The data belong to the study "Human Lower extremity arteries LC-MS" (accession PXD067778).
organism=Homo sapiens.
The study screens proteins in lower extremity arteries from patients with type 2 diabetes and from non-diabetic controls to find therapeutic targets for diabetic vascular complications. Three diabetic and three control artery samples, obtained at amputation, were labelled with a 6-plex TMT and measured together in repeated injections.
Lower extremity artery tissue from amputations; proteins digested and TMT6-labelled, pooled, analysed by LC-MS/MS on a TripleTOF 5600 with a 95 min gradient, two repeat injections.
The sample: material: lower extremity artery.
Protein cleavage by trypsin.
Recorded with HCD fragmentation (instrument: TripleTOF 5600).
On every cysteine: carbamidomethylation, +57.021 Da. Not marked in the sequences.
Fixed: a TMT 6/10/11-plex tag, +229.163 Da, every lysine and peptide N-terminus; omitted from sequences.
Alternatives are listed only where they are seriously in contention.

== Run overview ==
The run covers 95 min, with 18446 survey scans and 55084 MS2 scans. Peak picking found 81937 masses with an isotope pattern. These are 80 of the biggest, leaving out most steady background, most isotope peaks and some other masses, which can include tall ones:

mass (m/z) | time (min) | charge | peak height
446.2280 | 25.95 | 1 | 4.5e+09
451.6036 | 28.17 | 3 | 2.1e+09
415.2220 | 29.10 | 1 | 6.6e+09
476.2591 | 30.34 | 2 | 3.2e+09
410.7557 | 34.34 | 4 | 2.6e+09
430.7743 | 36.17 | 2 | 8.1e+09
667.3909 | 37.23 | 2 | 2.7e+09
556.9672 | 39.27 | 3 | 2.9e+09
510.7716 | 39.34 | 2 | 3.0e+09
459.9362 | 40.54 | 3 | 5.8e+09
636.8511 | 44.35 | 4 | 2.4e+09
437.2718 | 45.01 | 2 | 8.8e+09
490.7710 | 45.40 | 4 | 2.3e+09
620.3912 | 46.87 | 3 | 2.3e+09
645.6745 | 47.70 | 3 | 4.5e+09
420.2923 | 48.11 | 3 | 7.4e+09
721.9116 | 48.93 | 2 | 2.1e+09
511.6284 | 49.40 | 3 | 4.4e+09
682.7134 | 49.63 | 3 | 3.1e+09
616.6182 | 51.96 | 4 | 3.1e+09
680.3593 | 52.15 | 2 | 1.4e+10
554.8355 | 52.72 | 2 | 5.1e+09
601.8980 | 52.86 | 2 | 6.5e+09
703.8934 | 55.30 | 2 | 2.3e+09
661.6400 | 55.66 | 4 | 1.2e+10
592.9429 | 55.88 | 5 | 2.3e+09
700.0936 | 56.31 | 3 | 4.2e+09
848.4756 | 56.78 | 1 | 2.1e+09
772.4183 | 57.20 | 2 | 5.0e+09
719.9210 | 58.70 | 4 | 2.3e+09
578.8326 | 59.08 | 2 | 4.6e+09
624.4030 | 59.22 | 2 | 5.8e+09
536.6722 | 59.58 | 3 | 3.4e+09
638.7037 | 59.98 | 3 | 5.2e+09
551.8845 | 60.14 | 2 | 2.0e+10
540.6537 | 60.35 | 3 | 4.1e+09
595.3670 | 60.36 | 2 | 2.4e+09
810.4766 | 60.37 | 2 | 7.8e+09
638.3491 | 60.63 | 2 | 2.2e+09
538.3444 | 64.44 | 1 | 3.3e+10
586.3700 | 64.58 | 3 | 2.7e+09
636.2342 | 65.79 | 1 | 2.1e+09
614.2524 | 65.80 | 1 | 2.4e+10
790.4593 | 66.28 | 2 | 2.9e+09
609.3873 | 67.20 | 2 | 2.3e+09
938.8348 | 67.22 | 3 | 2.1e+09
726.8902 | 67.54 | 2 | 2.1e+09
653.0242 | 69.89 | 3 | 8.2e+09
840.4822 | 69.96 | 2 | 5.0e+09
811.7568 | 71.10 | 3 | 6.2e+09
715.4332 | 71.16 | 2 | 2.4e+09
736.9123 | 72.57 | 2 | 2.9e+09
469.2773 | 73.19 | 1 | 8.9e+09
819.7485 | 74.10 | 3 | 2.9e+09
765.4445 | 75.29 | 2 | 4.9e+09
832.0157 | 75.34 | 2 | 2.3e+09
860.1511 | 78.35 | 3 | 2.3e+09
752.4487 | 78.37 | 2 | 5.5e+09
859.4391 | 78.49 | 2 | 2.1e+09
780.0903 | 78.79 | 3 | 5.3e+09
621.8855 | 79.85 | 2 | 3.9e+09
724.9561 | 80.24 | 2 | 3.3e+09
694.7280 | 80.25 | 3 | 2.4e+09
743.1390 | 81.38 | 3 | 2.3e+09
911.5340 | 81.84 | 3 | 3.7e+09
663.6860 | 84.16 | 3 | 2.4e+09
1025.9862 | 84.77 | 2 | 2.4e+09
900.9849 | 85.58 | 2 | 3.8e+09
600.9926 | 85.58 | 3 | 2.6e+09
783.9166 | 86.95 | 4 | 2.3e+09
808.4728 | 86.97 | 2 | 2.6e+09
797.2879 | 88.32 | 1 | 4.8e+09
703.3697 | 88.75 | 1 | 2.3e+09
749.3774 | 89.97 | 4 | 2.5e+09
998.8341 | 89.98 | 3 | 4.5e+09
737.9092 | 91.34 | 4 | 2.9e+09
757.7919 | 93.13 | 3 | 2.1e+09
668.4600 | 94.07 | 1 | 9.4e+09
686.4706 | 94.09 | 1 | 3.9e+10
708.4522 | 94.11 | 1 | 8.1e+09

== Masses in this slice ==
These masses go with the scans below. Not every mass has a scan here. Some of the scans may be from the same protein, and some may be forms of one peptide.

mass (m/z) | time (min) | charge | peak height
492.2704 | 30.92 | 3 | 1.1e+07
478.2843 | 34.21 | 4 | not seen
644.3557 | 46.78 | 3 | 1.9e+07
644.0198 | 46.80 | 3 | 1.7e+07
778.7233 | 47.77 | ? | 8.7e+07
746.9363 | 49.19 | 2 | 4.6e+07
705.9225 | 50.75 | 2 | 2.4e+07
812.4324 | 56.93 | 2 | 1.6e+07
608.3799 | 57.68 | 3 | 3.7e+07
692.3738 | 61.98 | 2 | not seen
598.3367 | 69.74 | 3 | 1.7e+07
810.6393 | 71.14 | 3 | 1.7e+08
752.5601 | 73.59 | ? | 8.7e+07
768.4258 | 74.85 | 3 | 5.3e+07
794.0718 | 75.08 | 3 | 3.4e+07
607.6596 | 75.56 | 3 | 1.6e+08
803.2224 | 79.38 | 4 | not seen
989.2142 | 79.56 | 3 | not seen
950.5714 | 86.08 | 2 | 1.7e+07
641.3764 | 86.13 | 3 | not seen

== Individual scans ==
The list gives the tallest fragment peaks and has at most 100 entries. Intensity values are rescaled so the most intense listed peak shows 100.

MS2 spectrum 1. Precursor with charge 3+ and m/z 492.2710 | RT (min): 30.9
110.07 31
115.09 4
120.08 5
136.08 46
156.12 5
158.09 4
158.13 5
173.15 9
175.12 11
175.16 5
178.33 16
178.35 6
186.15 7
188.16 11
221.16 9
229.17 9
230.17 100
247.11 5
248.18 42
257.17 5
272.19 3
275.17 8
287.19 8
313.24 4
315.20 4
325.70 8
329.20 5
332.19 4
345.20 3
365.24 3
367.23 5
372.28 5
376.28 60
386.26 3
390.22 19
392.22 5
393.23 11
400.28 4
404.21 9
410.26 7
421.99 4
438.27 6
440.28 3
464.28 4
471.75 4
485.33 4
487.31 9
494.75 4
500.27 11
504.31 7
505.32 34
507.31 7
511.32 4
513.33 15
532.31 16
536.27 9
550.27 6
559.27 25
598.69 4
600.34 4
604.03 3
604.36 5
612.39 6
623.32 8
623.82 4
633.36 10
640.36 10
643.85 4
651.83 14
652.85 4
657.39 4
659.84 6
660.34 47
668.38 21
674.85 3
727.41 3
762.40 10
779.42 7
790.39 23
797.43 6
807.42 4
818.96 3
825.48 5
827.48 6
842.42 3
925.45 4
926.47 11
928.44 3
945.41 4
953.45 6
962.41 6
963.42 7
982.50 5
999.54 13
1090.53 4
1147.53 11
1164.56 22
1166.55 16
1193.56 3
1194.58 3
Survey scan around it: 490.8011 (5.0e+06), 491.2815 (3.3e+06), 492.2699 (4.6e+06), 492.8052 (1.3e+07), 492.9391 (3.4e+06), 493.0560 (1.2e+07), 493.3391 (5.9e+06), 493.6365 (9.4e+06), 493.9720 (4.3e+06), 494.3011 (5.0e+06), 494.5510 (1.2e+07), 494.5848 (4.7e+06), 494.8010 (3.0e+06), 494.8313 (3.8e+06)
Assignments:
ion	m/z
y1 +K	376.28
y2 +E	505.32
y3 +Y	668.38
y4 +E	797.43
y5 +E	926.47
b1 +Y	393.23
b2 2+ +R	275.17
b4 +EE	807.42
b4 2+	404.21
b6 2+ +YE	550.27
y2-H2O	487.31
y4-H2O	779.42
b2-NH3	532.31
b4-NH3	790.39
a1	365.24
Imm-Y	136.08
intact tag	230.17
Proposed peptides:
- YREEYEK (99%)
From: Nebulin (NEB, P20929)

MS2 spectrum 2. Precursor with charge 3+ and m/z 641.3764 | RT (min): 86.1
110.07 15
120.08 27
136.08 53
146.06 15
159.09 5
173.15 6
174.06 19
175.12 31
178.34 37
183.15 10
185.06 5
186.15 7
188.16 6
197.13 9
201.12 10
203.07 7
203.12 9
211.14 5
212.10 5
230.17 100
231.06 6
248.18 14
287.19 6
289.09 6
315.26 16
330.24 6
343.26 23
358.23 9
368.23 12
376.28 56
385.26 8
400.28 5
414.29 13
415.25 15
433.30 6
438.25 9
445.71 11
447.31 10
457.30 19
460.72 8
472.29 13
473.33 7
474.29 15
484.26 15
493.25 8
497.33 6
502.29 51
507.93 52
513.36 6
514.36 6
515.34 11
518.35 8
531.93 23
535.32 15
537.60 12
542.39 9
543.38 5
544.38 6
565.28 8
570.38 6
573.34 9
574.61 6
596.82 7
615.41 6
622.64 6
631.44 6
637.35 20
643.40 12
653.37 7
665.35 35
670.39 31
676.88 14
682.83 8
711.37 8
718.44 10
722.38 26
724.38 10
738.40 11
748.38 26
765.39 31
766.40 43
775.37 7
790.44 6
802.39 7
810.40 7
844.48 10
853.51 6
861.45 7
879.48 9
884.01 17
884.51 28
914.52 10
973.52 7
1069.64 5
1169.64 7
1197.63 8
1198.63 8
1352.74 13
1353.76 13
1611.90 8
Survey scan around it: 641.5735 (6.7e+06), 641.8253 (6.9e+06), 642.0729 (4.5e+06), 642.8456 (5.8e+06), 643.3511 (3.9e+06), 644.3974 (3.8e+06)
Assignments: none
Proposed peptides: unidentified

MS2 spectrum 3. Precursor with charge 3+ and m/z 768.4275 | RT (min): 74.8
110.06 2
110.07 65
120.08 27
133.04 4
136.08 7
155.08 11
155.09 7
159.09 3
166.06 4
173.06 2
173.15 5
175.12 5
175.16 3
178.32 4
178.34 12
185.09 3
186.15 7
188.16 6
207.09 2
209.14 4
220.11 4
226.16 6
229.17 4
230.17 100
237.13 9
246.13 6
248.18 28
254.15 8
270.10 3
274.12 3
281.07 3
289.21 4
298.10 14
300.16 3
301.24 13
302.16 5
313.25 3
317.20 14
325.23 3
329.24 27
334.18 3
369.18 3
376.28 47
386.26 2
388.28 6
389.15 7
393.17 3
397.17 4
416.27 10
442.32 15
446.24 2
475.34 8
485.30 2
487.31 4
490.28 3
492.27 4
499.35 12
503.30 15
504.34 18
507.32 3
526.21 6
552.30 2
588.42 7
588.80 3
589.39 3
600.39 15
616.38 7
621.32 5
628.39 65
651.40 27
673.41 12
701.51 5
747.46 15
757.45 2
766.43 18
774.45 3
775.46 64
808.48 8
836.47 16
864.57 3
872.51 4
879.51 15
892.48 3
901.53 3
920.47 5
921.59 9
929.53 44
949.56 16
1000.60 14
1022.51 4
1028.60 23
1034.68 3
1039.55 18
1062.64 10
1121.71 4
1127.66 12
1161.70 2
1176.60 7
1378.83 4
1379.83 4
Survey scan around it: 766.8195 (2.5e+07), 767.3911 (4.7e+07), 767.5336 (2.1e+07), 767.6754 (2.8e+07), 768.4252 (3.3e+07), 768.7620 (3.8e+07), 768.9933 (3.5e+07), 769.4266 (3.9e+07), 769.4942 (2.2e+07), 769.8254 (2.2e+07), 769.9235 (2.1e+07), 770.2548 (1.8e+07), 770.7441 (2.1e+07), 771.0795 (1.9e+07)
Assignments:
ion	m/z
y1 +K	376.28
y2 +Q	504.34
y3 +F	651.40
y4 +D	766.43
y5 +L	879.51
y6 +C	1039.55
y7 +H	1176.60
y7 2+	588.80
y14 3+	621.32
b1 +V	329.24
b2 +I	442.32
b3 +G	499.35
b4 +E	628.39
b5 +F	775.46
b6 +P	872.51
b7 +G	929.53
b8 +V	1028.60
b9 +V	1127.66
y2-NH3	487.31
y6-NH3	1022.51
b5-H2O	757.45
a1	301.24
a4	600.39
a5	747.46
a7	901.53
a8	1000.60
internal PG	155.08
internal VH-CO	209.14
internal VH	237.13
internal CL-CO	246.13
internal PGV	254.15
internal HC-CO	270.10
internal CL	274.12
internal HC	298.10
internal IGE	300.16
internal CLD	389.15
internal VHC	397.17
internal PGVVH	490.28
internal HCLD	526.21
Imm-H	110.07
Imm-F	120.08
Imm-C(cam)	133.04
intact tag	230.17
Proposed peptides:
- VIGEFPGVVHCLDFQK (99%)
From: Nebulin (NEB, P20929)
Apparently also in the isolation window: SVSIGYLLVK, 2+, precursor 768.99. Ions: b2 416.27, y2 475.34, b3 503.30, b4 616.38, b5 673.41, y4 701.51, b6 836.47, y5 864.57, b7 949.56, y7 1034.68, b8 1062.64, y8 1121.71

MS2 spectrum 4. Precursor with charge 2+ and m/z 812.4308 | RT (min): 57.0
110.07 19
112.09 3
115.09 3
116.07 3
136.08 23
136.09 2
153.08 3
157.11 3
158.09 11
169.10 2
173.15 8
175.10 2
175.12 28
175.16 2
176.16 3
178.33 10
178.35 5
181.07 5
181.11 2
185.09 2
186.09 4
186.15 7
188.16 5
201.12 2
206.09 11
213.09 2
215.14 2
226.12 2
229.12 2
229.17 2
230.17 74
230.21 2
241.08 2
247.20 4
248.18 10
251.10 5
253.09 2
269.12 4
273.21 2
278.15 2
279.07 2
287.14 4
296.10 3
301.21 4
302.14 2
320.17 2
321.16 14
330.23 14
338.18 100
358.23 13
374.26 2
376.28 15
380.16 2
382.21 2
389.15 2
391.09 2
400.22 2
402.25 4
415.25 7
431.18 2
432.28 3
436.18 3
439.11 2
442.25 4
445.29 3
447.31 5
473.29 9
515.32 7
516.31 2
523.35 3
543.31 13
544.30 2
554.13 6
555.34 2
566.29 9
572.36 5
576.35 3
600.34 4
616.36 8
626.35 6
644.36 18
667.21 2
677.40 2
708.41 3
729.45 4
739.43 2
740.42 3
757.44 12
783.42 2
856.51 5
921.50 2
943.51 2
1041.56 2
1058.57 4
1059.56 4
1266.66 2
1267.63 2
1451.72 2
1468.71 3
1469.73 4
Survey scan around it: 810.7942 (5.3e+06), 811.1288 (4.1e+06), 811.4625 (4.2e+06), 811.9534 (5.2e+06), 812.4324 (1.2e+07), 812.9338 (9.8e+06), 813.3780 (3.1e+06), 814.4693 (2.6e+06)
Assignments:
ion	m/z
y1 +R	175.12
y2 +Y	338.18
y4 +ID	566.29
b1 +Q	358.23
b2 +G	415.25
b3 +Q	543.31
b4 +T	644.36
b5 +L	757.44
b6 +V	856.51
b8 +SD	1058.57
y1-H2O	157.11
y1-NH3	158.09
y2-H2O	320.17
y2-NH3	321.16
y3-NH3	436.18
b4-H2O	626.35
b5-H2O	739.43
b5-NH3	740.42
a1	330.23
a3	515.32
a4	616.36
a5	729.45
internal GQ	186.09
internal DI-CO	201.12
internal TL	215.14
internal DI	229.12
internal GQT-H2O	269.12
internal GQT	287.14
internal VSD	302.14
internal GQTL	400.22
internal SDID	431.18
Imm-R-NH3	112.09
Imm-Y	136.08
intact tag	230.17
Proposed peptides:
- QGQTLVSDIDYR (99%)
From: Nebulin (NEB, P20929)

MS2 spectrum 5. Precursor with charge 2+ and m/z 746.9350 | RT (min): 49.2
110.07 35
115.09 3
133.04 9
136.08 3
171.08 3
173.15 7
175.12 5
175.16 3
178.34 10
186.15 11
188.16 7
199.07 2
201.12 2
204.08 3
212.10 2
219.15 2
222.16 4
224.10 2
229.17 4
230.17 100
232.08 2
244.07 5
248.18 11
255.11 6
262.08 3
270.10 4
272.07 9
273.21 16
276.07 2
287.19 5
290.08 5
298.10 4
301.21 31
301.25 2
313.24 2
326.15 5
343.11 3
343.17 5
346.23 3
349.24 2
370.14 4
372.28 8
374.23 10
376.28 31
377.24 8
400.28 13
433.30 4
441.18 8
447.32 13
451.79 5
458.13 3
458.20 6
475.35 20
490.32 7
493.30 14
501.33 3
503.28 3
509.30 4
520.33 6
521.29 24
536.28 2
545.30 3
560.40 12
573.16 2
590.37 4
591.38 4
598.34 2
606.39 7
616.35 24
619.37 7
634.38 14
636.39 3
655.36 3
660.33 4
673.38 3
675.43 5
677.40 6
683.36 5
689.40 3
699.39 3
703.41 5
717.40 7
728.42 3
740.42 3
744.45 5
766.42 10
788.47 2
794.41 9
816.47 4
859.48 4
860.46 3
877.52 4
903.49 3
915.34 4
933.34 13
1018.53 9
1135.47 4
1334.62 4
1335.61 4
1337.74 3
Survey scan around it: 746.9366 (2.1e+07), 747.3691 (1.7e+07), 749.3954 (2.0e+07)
Assignments:
ion	m/z
y1 +K	376.28
y2 +V	475.35
y3 +D	590.37
y4 +S	677.40
y6 +TV	877.52
b1 +A	301.21
b2 +V	400.28
b3 +T	501.33
b4 +D	616.35
b5 +T	717.40
b6 +V	816.47
b7 +S	903.49
b8 +D	1018.53
b4-H2O	598.34
b5-H2O	699.39
a1	273.21
a2	372.28
intact tag	230.17
Proposed peptides:
- AVTDTVSDVK (99%)
From: Nebulin (NEB, P20929)

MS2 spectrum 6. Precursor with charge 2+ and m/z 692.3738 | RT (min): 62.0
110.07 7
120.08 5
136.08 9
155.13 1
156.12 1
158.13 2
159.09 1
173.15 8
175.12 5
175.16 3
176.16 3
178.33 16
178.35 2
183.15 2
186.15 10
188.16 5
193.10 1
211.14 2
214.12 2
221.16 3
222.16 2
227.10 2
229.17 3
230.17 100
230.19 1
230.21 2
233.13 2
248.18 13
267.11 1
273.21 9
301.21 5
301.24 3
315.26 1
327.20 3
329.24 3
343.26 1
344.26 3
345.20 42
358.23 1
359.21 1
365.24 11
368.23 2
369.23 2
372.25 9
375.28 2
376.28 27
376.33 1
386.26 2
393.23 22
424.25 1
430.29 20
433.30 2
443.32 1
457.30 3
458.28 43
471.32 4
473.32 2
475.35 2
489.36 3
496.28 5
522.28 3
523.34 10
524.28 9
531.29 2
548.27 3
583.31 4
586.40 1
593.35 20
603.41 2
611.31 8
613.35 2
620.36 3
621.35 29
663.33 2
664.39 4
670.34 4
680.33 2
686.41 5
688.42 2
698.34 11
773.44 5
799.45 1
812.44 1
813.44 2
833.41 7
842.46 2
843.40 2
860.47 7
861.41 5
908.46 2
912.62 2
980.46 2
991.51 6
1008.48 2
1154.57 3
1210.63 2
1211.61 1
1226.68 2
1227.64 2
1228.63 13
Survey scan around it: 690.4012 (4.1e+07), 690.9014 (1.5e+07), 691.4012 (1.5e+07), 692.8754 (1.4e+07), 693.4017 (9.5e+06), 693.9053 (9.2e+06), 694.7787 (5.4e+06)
Assignments:
ion	m/z
y1 +K	376.28
y2 +F	523.34
y3 +Y	686.41
y4 +S	773.44
y5 +S	860.47
y6 +M	991.51
b1 +Y	393.23
b2 +M	524.28
b3 +S	611.31
b4 +S	698.34
b5 +Y	861.41
b6 +F	1008.48
y5-H2O	842.46
b4-H2O	680.33
b5-H2O	843.40
a1	365.24
a2	496.28
a3	583.31
a4	670.34
a5	833.41
Imm-F	120.08
Imm-Y	136.08
intact tag	230.17
Proposed peptides:
- YMSSYFK (99%)
From: Nebulin (NEB, P20929)

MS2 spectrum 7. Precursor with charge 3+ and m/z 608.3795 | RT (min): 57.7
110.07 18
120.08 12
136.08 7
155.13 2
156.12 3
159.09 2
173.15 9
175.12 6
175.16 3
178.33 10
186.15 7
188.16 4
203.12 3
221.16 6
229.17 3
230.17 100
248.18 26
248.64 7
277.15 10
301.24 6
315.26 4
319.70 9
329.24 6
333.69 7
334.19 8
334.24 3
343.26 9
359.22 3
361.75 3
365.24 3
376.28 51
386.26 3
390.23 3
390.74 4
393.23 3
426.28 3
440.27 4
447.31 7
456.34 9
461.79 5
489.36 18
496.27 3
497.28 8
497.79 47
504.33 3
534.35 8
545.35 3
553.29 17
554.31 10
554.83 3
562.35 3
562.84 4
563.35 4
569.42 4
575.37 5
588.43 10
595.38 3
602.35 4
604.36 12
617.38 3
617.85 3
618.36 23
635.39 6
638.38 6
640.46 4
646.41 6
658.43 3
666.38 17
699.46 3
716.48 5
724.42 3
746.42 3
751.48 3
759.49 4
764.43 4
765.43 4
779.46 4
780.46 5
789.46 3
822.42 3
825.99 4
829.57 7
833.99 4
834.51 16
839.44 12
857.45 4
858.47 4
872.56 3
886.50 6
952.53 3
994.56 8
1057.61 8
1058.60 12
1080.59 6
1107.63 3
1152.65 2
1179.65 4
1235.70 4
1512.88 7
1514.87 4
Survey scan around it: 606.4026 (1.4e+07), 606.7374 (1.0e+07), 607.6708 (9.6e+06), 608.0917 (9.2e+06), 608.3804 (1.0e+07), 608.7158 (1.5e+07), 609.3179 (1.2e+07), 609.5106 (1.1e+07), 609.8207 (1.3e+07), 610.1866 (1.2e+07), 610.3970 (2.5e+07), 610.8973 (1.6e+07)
Assignments:
ion	m/z
y1 +K	376.28
y2 +L	489.36
y3 +V	588.43
y4 +Q	716.48
y5 +L	829.57
b1 +Y	393.23
b3 2+ +KE	440.27
b4 +D	994.56
b4 2+	497.79
b6 +LQ	1235.70
b6 2+	618.36
y4-NH3	699.46
a1	365.24
Imm-Y	136.08
intact tag	230.17
Proposed peptides:
- YKEDLQVLK (99%)
From: Nebulin (NEB, P20929)

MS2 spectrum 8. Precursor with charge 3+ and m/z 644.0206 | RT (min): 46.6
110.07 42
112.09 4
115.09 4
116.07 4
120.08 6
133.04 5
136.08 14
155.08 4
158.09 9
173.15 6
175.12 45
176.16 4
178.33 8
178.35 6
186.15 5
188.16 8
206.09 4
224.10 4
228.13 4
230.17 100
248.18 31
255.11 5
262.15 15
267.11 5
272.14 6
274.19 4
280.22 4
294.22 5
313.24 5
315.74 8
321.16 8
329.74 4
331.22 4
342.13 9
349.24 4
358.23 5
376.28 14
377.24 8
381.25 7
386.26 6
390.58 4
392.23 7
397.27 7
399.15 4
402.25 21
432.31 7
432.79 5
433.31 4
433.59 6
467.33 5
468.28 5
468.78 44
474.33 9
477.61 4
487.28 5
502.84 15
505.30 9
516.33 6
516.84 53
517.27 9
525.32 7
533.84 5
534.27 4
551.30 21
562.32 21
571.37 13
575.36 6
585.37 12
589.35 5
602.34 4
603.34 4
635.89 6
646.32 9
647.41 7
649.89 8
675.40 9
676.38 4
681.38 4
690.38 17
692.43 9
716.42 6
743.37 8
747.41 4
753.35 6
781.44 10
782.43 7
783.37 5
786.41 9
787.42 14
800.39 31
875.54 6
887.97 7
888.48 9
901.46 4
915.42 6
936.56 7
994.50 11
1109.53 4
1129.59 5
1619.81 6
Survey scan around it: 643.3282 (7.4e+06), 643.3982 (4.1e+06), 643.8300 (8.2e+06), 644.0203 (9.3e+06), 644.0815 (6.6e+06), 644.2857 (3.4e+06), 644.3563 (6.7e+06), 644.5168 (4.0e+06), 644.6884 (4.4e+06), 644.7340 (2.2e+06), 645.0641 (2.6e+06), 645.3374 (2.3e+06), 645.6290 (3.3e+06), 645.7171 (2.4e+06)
Assignments:
ion	m/z
y1 +R	175.12
y4 +NVY	551.30
y6 +SD	753.35
y8 +LQ	994.50
y9 +D	1109.53
b1 2+ +K	294.22
b2 2+ +A	329.74
b4 +YD	936.56
b4 2+	468.78
b5 2+ +L	525.32
b8 2+ +QSD	690.38
b9 2+ +N	747.41
y1-NH3	158.09
y2-NH3	321.16
y4-NH3	534.27
b8-H2O 2+	681.38
Imm-R-NH3	112.09
Imm-Y	136.08
intact tag	230.17
Proposed peptides:
- KAYDLQSDNVYR (99%)
From: Nebulin (NEB, P20929)

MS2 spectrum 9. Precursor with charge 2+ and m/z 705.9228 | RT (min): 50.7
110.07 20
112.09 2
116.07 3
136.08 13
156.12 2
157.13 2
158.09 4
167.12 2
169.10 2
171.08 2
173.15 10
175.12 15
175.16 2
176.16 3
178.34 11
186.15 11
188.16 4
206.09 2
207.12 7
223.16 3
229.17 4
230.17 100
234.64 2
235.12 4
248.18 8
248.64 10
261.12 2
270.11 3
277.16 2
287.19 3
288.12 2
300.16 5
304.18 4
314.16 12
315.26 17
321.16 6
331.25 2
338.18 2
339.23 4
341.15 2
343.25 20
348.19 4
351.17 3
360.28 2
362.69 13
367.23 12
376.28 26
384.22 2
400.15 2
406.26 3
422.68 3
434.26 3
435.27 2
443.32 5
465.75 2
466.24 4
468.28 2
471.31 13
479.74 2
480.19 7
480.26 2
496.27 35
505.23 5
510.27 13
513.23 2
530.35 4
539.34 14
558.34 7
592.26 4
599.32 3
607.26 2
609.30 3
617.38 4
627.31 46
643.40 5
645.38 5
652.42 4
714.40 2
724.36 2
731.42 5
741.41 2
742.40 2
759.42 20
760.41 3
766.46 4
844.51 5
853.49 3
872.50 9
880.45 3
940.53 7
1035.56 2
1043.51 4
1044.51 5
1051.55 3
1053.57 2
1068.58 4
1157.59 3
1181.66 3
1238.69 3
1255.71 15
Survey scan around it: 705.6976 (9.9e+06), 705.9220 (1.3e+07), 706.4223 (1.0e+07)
Assignments:
ion	m/z
y1 +K	376.28
y2 +Y	539.34
y3 +L	652.42
y4 +N	766.46
y5 +S	853.49
y6 +S	940.53
y7 +Q	1068.58
b1 +L	343.25
b2 +Q	471.31
b3 +S	558.34
b4 +S	645.38
b5 +N	759.42
b6 +L	872.50
b7 +Y	1035.56
y7-NH3	1051.55
b5-H2O	741.41
b5-NH3	742.40
a1	315.26
a2	443.32
a3	530.35
a4	617.38
a5	731.42
a6	844.51
Imm-Y	136.08
intact tag	230.17
Proposed peptides:
- LQSSNLYK (99%)
From: Nebulin (NEB, P20929)
Apparently also in the isolation window: HEMPPHIYAIADTAYR, 3+, precursor 705.36. Ions: y1 175.12, y2 338.18, b2 496.27, y4 510.27, b3 627.31, b4 724.36, y8 880.45, y9 1043.51

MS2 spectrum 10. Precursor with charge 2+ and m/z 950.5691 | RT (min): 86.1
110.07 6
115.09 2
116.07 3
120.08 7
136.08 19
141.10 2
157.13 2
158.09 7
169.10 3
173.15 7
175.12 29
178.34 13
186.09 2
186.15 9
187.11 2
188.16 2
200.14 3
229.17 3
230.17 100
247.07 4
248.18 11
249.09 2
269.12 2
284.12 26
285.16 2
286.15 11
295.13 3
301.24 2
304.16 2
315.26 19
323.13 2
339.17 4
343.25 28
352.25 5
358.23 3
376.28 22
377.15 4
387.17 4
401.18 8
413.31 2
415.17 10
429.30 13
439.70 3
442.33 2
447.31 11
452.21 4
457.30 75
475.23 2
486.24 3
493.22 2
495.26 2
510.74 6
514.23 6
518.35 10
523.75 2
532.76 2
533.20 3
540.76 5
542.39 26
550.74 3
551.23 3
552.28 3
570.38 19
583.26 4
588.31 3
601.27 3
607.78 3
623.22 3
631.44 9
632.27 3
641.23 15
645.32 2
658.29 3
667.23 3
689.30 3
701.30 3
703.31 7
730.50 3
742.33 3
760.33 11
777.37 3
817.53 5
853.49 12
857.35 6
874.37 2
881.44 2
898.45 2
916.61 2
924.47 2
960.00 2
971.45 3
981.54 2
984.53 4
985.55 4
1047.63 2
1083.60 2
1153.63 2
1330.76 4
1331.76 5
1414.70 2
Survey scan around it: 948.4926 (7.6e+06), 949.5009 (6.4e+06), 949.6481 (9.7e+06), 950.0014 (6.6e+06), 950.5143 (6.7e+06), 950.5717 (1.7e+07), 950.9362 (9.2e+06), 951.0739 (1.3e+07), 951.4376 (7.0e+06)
Assignments:
ion	m/z
y1 +K	376.28
y2 +A	447.31
y3 +A	518.35
y4 +L	631.44
y5 +V	730.50
y6 +S	817.53
y7 +V	916.61
y11	1330.76
b1 +I	343.25
b2 +N	457.30
b3 +I	570.38
b6 +PAD	853.49
a1	315.26
a2	429.30
a3	542.39
internal PAD	284.12
internal PADM	415.17
internal PADMV	514.23
internal PADMVS	601.27
intact tag	230.17
y11 isotope	1331.76
Proposed peptides:
- INIPADMVSVLAAK (99%)
From: Nebulin (NEB, P20929)

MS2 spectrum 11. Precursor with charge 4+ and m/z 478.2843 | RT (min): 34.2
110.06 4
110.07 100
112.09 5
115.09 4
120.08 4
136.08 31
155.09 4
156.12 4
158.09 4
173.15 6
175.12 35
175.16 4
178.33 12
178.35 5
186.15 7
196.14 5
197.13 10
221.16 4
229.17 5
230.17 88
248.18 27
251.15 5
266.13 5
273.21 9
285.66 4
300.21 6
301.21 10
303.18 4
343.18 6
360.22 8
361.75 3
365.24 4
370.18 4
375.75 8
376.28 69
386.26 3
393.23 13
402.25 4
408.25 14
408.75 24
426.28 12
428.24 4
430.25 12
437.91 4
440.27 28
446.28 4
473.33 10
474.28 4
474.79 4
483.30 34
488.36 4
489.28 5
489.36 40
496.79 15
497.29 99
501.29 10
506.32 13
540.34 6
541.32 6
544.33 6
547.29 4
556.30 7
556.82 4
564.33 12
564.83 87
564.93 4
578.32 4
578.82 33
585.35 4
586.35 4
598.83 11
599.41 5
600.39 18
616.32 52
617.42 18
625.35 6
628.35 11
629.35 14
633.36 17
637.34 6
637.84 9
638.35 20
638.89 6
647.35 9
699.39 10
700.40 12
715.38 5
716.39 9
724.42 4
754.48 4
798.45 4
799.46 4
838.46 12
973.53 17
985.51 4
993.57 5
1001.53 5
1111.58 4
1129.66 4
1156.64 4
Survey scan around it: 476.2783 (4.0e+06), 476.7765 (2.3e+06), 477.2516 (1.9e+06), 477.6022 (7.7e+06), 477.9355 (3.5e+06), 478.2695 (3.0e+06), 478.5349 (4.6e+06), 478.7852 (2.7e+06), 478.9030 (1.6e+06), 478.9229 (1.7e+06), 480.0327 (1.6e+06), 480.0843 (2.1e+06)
Assignments:
ion	m/z
y1 +K	376.28
y2 +I	489.36
y3 +Q	617.42
y4 +H	754.48
b1 +Y	393.23
b2 2+ +K	375.75
b3 2+ +E	440.27
b4 +N	993.57
b4 2+	497.29
b5 +Y	1156.64
b5 2+	578.82
b6 2+ +H	647.35
y3-H2O	599.41
y3-NH3	600.39
b6-H2O 2+	638.35
a1	365.24
Imm-H	110.07
Imm-Y	136.08
intact tag	230.17
Proposed peptides:
- YKENYHQIK (99%)
From: Nebulin (NEB, P20929)

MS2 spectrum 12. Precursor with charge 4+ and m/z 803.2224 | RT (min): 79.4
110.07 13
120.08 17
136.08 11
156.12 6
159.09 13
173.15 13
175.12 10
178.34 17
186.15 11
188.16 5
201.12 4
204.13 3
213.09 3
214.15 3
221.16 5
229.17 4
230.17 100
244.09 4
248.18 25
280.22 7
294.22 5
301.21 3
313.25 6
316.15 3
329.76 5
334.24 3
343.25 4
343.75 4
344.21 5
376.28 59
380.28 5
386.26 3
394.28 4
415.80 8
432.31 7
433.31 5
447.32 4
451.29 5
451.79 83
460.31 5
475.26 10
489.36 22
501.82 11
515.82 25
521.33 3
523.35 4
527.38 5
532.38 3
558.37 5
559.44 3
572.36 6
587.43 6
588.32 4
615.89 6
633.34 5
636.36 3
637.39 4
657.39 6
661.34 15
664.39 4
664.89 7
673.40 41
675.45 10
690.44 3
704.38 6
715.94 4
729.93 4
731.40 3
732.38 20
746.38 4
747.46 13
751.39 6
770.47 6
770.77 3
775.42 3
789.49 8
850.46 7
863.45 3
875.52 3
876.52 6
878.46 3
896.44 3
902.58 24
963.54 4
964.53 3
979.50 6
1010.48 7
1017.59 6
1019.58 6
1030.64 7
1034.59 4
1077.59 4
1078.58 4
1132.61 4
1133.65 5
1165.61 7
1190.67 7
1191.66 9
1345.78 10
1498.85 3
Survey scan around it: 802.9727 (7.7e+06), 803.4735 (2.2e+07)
Assignments:
ion	m/z
y1 +K	376.28
y2 +L	489.36
y3 +W	675.45
y4 +N	789.49
y6 +DL	1017.59
y7 +D	1132.61
y10 2+ +VYK	876.52
b1 +K	587.43
b1 2+	294.22
b2 2+ +V	343.75
b3 2+ +T	394.28
b4 +D	902.58
b4 2+	451.79
b5 +Q	1030.64
b5 2+	515.82
b6 2+ +I	572.36
b7 2+ +S	615.89
b8 +D	1345.78
b8 2+	673.40
b9 2+ +I	729.93
b8-H2O 2+	664.39
b8-NH3 2+	664.89
b10-H2O 2+	770.47
a1	559.44
internal VT	201.12
internal DQ	244.09
internal VTD	316.15
internal YK	521.33
internal KDD	588.32
internal YKD	636.36
Imm-Y	136.08
Imm-W	159.09
intact tag	230.17
Proposed peptides:
- KVTDQISDIVYKDDLNWLK (98%)
From: Nebulin (NEB, P20929)

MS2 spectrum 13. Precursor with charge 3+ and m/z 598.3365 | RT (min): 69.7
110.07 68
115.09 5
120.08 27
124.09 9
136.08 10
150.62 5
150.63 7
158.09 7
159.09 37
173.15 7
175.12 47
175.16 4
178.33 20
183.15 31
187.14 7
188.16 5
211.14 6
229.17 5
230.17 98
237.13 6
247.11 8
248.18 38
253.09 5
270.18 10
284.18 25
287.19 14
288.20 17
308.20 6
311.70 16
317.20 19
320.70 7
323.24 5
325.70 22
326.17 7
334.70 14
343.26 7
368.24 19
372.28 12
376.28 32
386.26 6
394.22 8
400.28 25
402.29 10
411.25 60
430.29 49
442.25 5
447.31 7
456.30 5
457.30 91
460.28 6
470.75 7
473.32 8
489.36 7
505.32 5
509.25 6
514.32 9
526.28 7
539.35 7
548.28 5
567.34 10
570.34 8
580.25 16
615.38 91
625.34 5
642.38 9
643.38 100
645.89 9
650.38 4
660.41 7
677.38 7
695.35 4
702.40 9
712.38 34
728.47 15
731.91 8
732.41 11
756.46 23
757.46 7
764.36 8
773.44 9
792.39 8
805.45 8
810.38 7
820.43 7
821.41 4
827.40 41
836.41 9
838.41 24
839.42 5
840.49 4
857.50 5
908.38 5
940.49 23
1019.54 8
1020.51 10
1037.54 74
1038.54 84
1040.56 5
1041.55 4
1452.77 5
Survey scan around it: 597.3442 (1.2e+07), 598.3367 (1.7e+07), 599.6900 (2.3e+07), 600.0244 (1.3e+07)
Assignments:
ion	m/z
y1 +R	175.12
y3 +HV	411.25
y4 +D	526.28
y5 +V	625.34
y6 +S	712.38
y7 +D	827.40
y8 +L	940.49
y9 +P	1037.54
b1 +G	287.19
b2 +I	400.28
b3 +G	457.30
b4 +W	643.38
b5 +I	756.46
y1-NH3	158.09
y3-NH3	394.22
y4-NH3	509.25
y6-NH3	695.35
y7-NH3	810.38
y9-H2O	1019.54
y9-NH3	1020.51
a2	372.28
a4	615.38
a5	728.47
internal IP-CO	183.15
internal IP	211.14
internal HV	237.13
internal DH	253.09
internal PLD	326.17
Imm-H	110.07
Imm-W	159.09
intact tag	230.17
y9 isotope	1038.54
Proposed peptides:
- GIGWIPLDSVDHVR (99%)
From: Nebulin (NEB, P20929)

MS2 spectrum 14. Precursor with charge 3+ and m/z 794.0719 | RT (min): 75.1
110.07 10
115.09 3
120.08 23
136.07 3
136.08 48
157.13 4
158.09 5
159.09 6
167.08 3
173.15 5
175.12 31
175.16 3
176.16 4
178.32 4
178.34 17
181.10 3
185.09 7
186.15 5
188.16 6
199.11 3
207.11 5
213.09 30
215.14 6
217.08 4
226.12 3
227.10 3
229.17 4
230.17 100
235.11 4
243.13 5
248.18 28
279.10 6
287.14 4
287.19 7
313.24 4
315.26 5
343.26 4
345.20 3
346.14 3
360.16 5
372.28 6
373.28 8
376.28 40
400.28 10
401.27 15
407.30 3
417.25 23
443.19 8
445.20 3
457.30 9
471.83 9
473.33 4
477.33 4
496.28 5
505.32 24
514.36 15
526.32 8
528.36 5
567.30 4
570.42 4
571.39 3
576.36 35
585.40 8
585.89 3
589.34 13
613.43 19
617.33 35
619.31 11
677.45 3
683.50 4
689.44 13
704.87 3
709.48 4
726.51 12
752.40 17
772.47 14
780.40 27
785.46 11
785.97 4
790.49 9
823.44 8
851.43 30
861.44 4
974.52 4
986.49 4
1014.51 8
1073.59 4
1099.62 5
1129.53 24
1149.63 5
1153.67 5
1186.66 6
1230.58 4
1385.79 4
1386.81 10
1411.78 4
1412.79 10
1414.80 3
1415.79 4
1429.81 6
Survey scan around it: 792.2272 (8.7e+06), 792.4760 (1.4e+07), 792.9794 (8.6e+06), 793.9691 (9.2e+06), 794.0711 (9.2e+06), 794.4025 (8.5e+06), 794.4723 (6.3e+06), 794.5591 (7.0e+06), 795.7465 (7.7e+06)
Assignments:
ion	m/z
y1 +K	376.28
y2 +E	505.32
y3 +A	576.36
y4 +L	689.44
y5 +T	790.49
b1 +G	287.19
b2 +I	400.28
b3 +G	457.30
b4 +C	617.33
b5 +Y	780.40
b6 +A	851.43
b7 +Y	1014.51
b8 +D	1129.53
b9 +T	1230.58
a2	372.28
a4	589.34
a5	752.40
a6	823.44
internal PDF	360.16
Imm-F	120.08
Imm-Y	136.08
intact tag	230.17
Proposed peptides:
- GIGCYAYDTPDFTLAEK as its M+1 isotope (99%)
From: Nebulin (NEB, P20929)

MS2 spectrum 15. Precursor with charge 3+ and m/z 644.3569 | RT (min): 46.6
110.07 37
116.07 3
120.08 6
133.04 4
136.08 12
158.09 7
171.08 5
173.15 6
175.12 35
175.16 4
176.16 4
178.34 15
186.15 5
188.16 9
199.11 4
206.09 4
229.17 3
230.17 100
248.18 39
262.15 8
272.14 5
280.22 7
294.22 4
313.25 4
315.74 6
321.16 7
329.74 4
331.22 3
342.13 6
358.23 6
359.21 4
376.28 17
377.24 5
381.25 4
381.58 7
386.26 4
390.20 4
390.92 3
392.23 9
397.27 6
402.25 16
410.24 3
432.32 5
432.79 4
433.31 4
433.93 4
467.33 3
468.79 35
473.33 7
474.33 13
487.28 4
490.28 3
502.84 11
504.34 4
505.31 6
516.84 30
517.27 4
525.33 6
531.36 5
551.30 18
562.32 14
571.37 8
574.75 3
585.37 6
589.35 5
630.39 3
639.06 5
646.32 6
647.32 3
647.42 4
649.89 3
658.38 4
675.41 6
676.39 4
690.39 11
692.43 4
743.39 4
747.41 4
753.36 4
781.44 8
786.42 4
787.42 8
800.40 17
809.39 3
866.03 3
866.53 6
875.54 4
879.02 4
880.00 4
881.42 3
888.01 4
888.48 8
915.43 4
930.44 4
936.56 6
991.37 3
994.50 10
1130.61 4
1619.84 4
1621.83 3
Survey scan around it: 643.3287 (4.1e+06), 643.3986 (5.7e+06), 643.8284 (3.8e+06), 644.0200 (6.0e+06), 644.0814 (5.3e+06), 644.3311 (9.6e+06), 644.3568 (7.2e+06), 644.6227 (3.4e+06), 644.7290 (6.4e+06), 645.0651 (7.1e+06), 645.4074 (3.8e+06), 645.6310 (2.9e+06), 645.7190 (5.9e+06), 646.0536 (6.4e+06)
Assignments:
ion	m/z
y1 +R	175.12
y4 +NVY	551.30
y6 +SD	753.36
y7 +Q	881.42
y8 +L	994.50
b1 2+ +K	294.22
b2 2+ +A	329.74
b4 +YD	936.56
b4 2+	468.79
b5 2+ +L	525.33
b6 2+ +Q	589.35
b8 2+ +SD	690.39
b9 2+ +N	747.41
y1-NH3	158.09
y2-NH3	321.16
Imm-Y	136.08
intact tag	230.17
Proposed peptides:
- KAYDLQSDNVYR as its M+1 isotope (99%)
From: Nebulin (NEB, P20929)

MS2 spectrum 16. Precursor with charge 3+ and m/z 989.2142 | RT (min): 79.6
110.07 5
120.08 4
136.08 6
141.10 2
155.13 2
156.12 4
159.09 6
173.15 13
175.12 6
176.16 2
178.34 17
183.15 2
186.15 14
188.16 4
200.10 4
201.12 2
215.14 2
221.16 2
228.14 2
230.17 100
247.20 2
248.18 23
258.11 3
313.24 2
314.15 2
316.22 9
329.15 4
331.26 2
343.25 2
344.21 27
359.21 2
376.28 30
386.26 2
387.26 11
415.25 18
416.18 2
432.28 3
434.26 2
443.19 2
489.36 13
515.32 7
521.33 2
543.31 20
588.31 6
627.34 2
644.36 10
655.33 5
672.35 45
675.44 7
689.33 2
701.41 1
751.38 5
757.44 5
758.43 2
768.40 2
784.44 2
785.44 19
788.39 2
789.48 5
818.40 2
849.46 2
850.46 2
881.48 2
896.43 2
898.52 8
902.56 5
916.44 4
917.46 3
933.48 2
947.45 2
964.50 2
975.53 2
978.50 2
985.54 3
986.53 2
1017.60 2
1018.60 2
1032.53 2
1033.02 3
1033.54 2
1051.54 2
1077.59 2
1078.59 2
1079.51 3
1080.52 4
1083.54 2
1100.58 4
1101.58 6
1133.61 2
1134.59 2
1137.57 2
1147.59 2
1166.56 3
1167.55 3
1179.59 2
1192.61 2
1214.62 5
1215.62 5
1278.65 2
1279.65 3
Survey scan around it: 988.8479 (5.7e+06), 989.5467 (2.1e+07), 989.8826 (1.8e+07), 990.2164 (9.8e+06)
Assignments:
ion	m/z
y1 +K	376.28
y2 +L	489.36
y3 +W	675.44
y4 +N	789.48
y5 +L	902.56
y6 +D	1017.60
b1 +N	344.21
b2 +A	415.25
b3 +Q	543.31
b4 +E	672.35
b5 +I	785.44
b6 +L	898.52
b8 +SD	1100.58
b9 +N	1214.62
b14 2+	1032.53
b4-NH3	655.33
b8-NH3	1083.54
a1	316.22
a2	387.26
a3	515.32
a4	644.36
a5	757.44
internal AQ	200.10
internal LS	201.12
internal LN	228.14
internal QE	258.11
internal AQE	329.15
internal SDNV	416.18
internal YK	521.33
internal KDDL	701.41
internal YKDD	751.38
Imm-Y	136.08
Imm-W	159.09
intact tag	230.17
y6 isotope	1018.60
b9 isotope	1215.62
Proposed peptides:
- NAQEILSDNVYKDDLNWLK (99%)
From: Nebulin (NEB, P20929)

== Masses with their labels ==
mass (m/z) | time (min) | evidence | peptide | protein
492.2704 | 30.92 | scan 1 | YREEYEK | NEB
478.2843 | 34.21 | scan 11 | YKENYHQIK | NEB
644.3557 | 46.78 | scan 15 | KAYDLQSDNVYR as its M+1 isotope | NEB
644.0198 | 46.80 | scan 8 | KAYDLQSDNVYR | NEB
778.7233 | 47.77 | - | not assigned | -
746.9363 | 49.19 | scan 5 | AVTDTVSDVK | NEB
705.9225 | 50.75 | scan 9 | LQSSNLYK | NEB
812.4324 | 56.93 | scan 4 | QGQTLVSDIDYR | NEB
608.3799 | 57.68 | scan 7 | YKEDLQVLK | NEB
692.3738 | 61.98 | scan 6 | YMSSYFK | NEB
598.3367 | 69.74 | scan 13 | GIGWIPLDSVDHVR | NEB
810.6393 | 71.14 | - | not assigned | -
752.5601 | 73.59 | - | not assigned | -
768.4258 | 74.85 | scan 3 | VIGEFPGVVHCLDFQK | NEB
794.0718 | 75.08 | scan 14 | GIGCYAYDTPDFTLAEK as its M+1 isotope | NEB
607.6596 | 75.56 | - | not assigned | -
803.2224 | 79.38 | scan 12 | KVTDQISDIVYKDDLNWLK | NEB
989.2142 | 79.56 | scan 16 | NAQEILSDNVYKDDLNWLK | NEB
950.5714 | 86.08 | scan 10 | INIPADMVSVLAAK | NEB
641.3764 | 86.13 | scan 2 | not assigned | -

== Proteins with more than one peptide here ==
- Scans 1, 3, 4, 5, 6, 7, 8, 9, 10, 11, 12, 13, 14, 15 and 16: 14 peptides of Nebulin (NEB, P20929). These scans cover residues 6000-6025, 6045-6056, 6064-6077, 6212-6227, 6290-6308, 6370-6378, 6441-6447, 6535-6553, 6645-6652, 6679-6685, 6792-6800, 7027-7036 and 7046-7062 of its 8525 residues.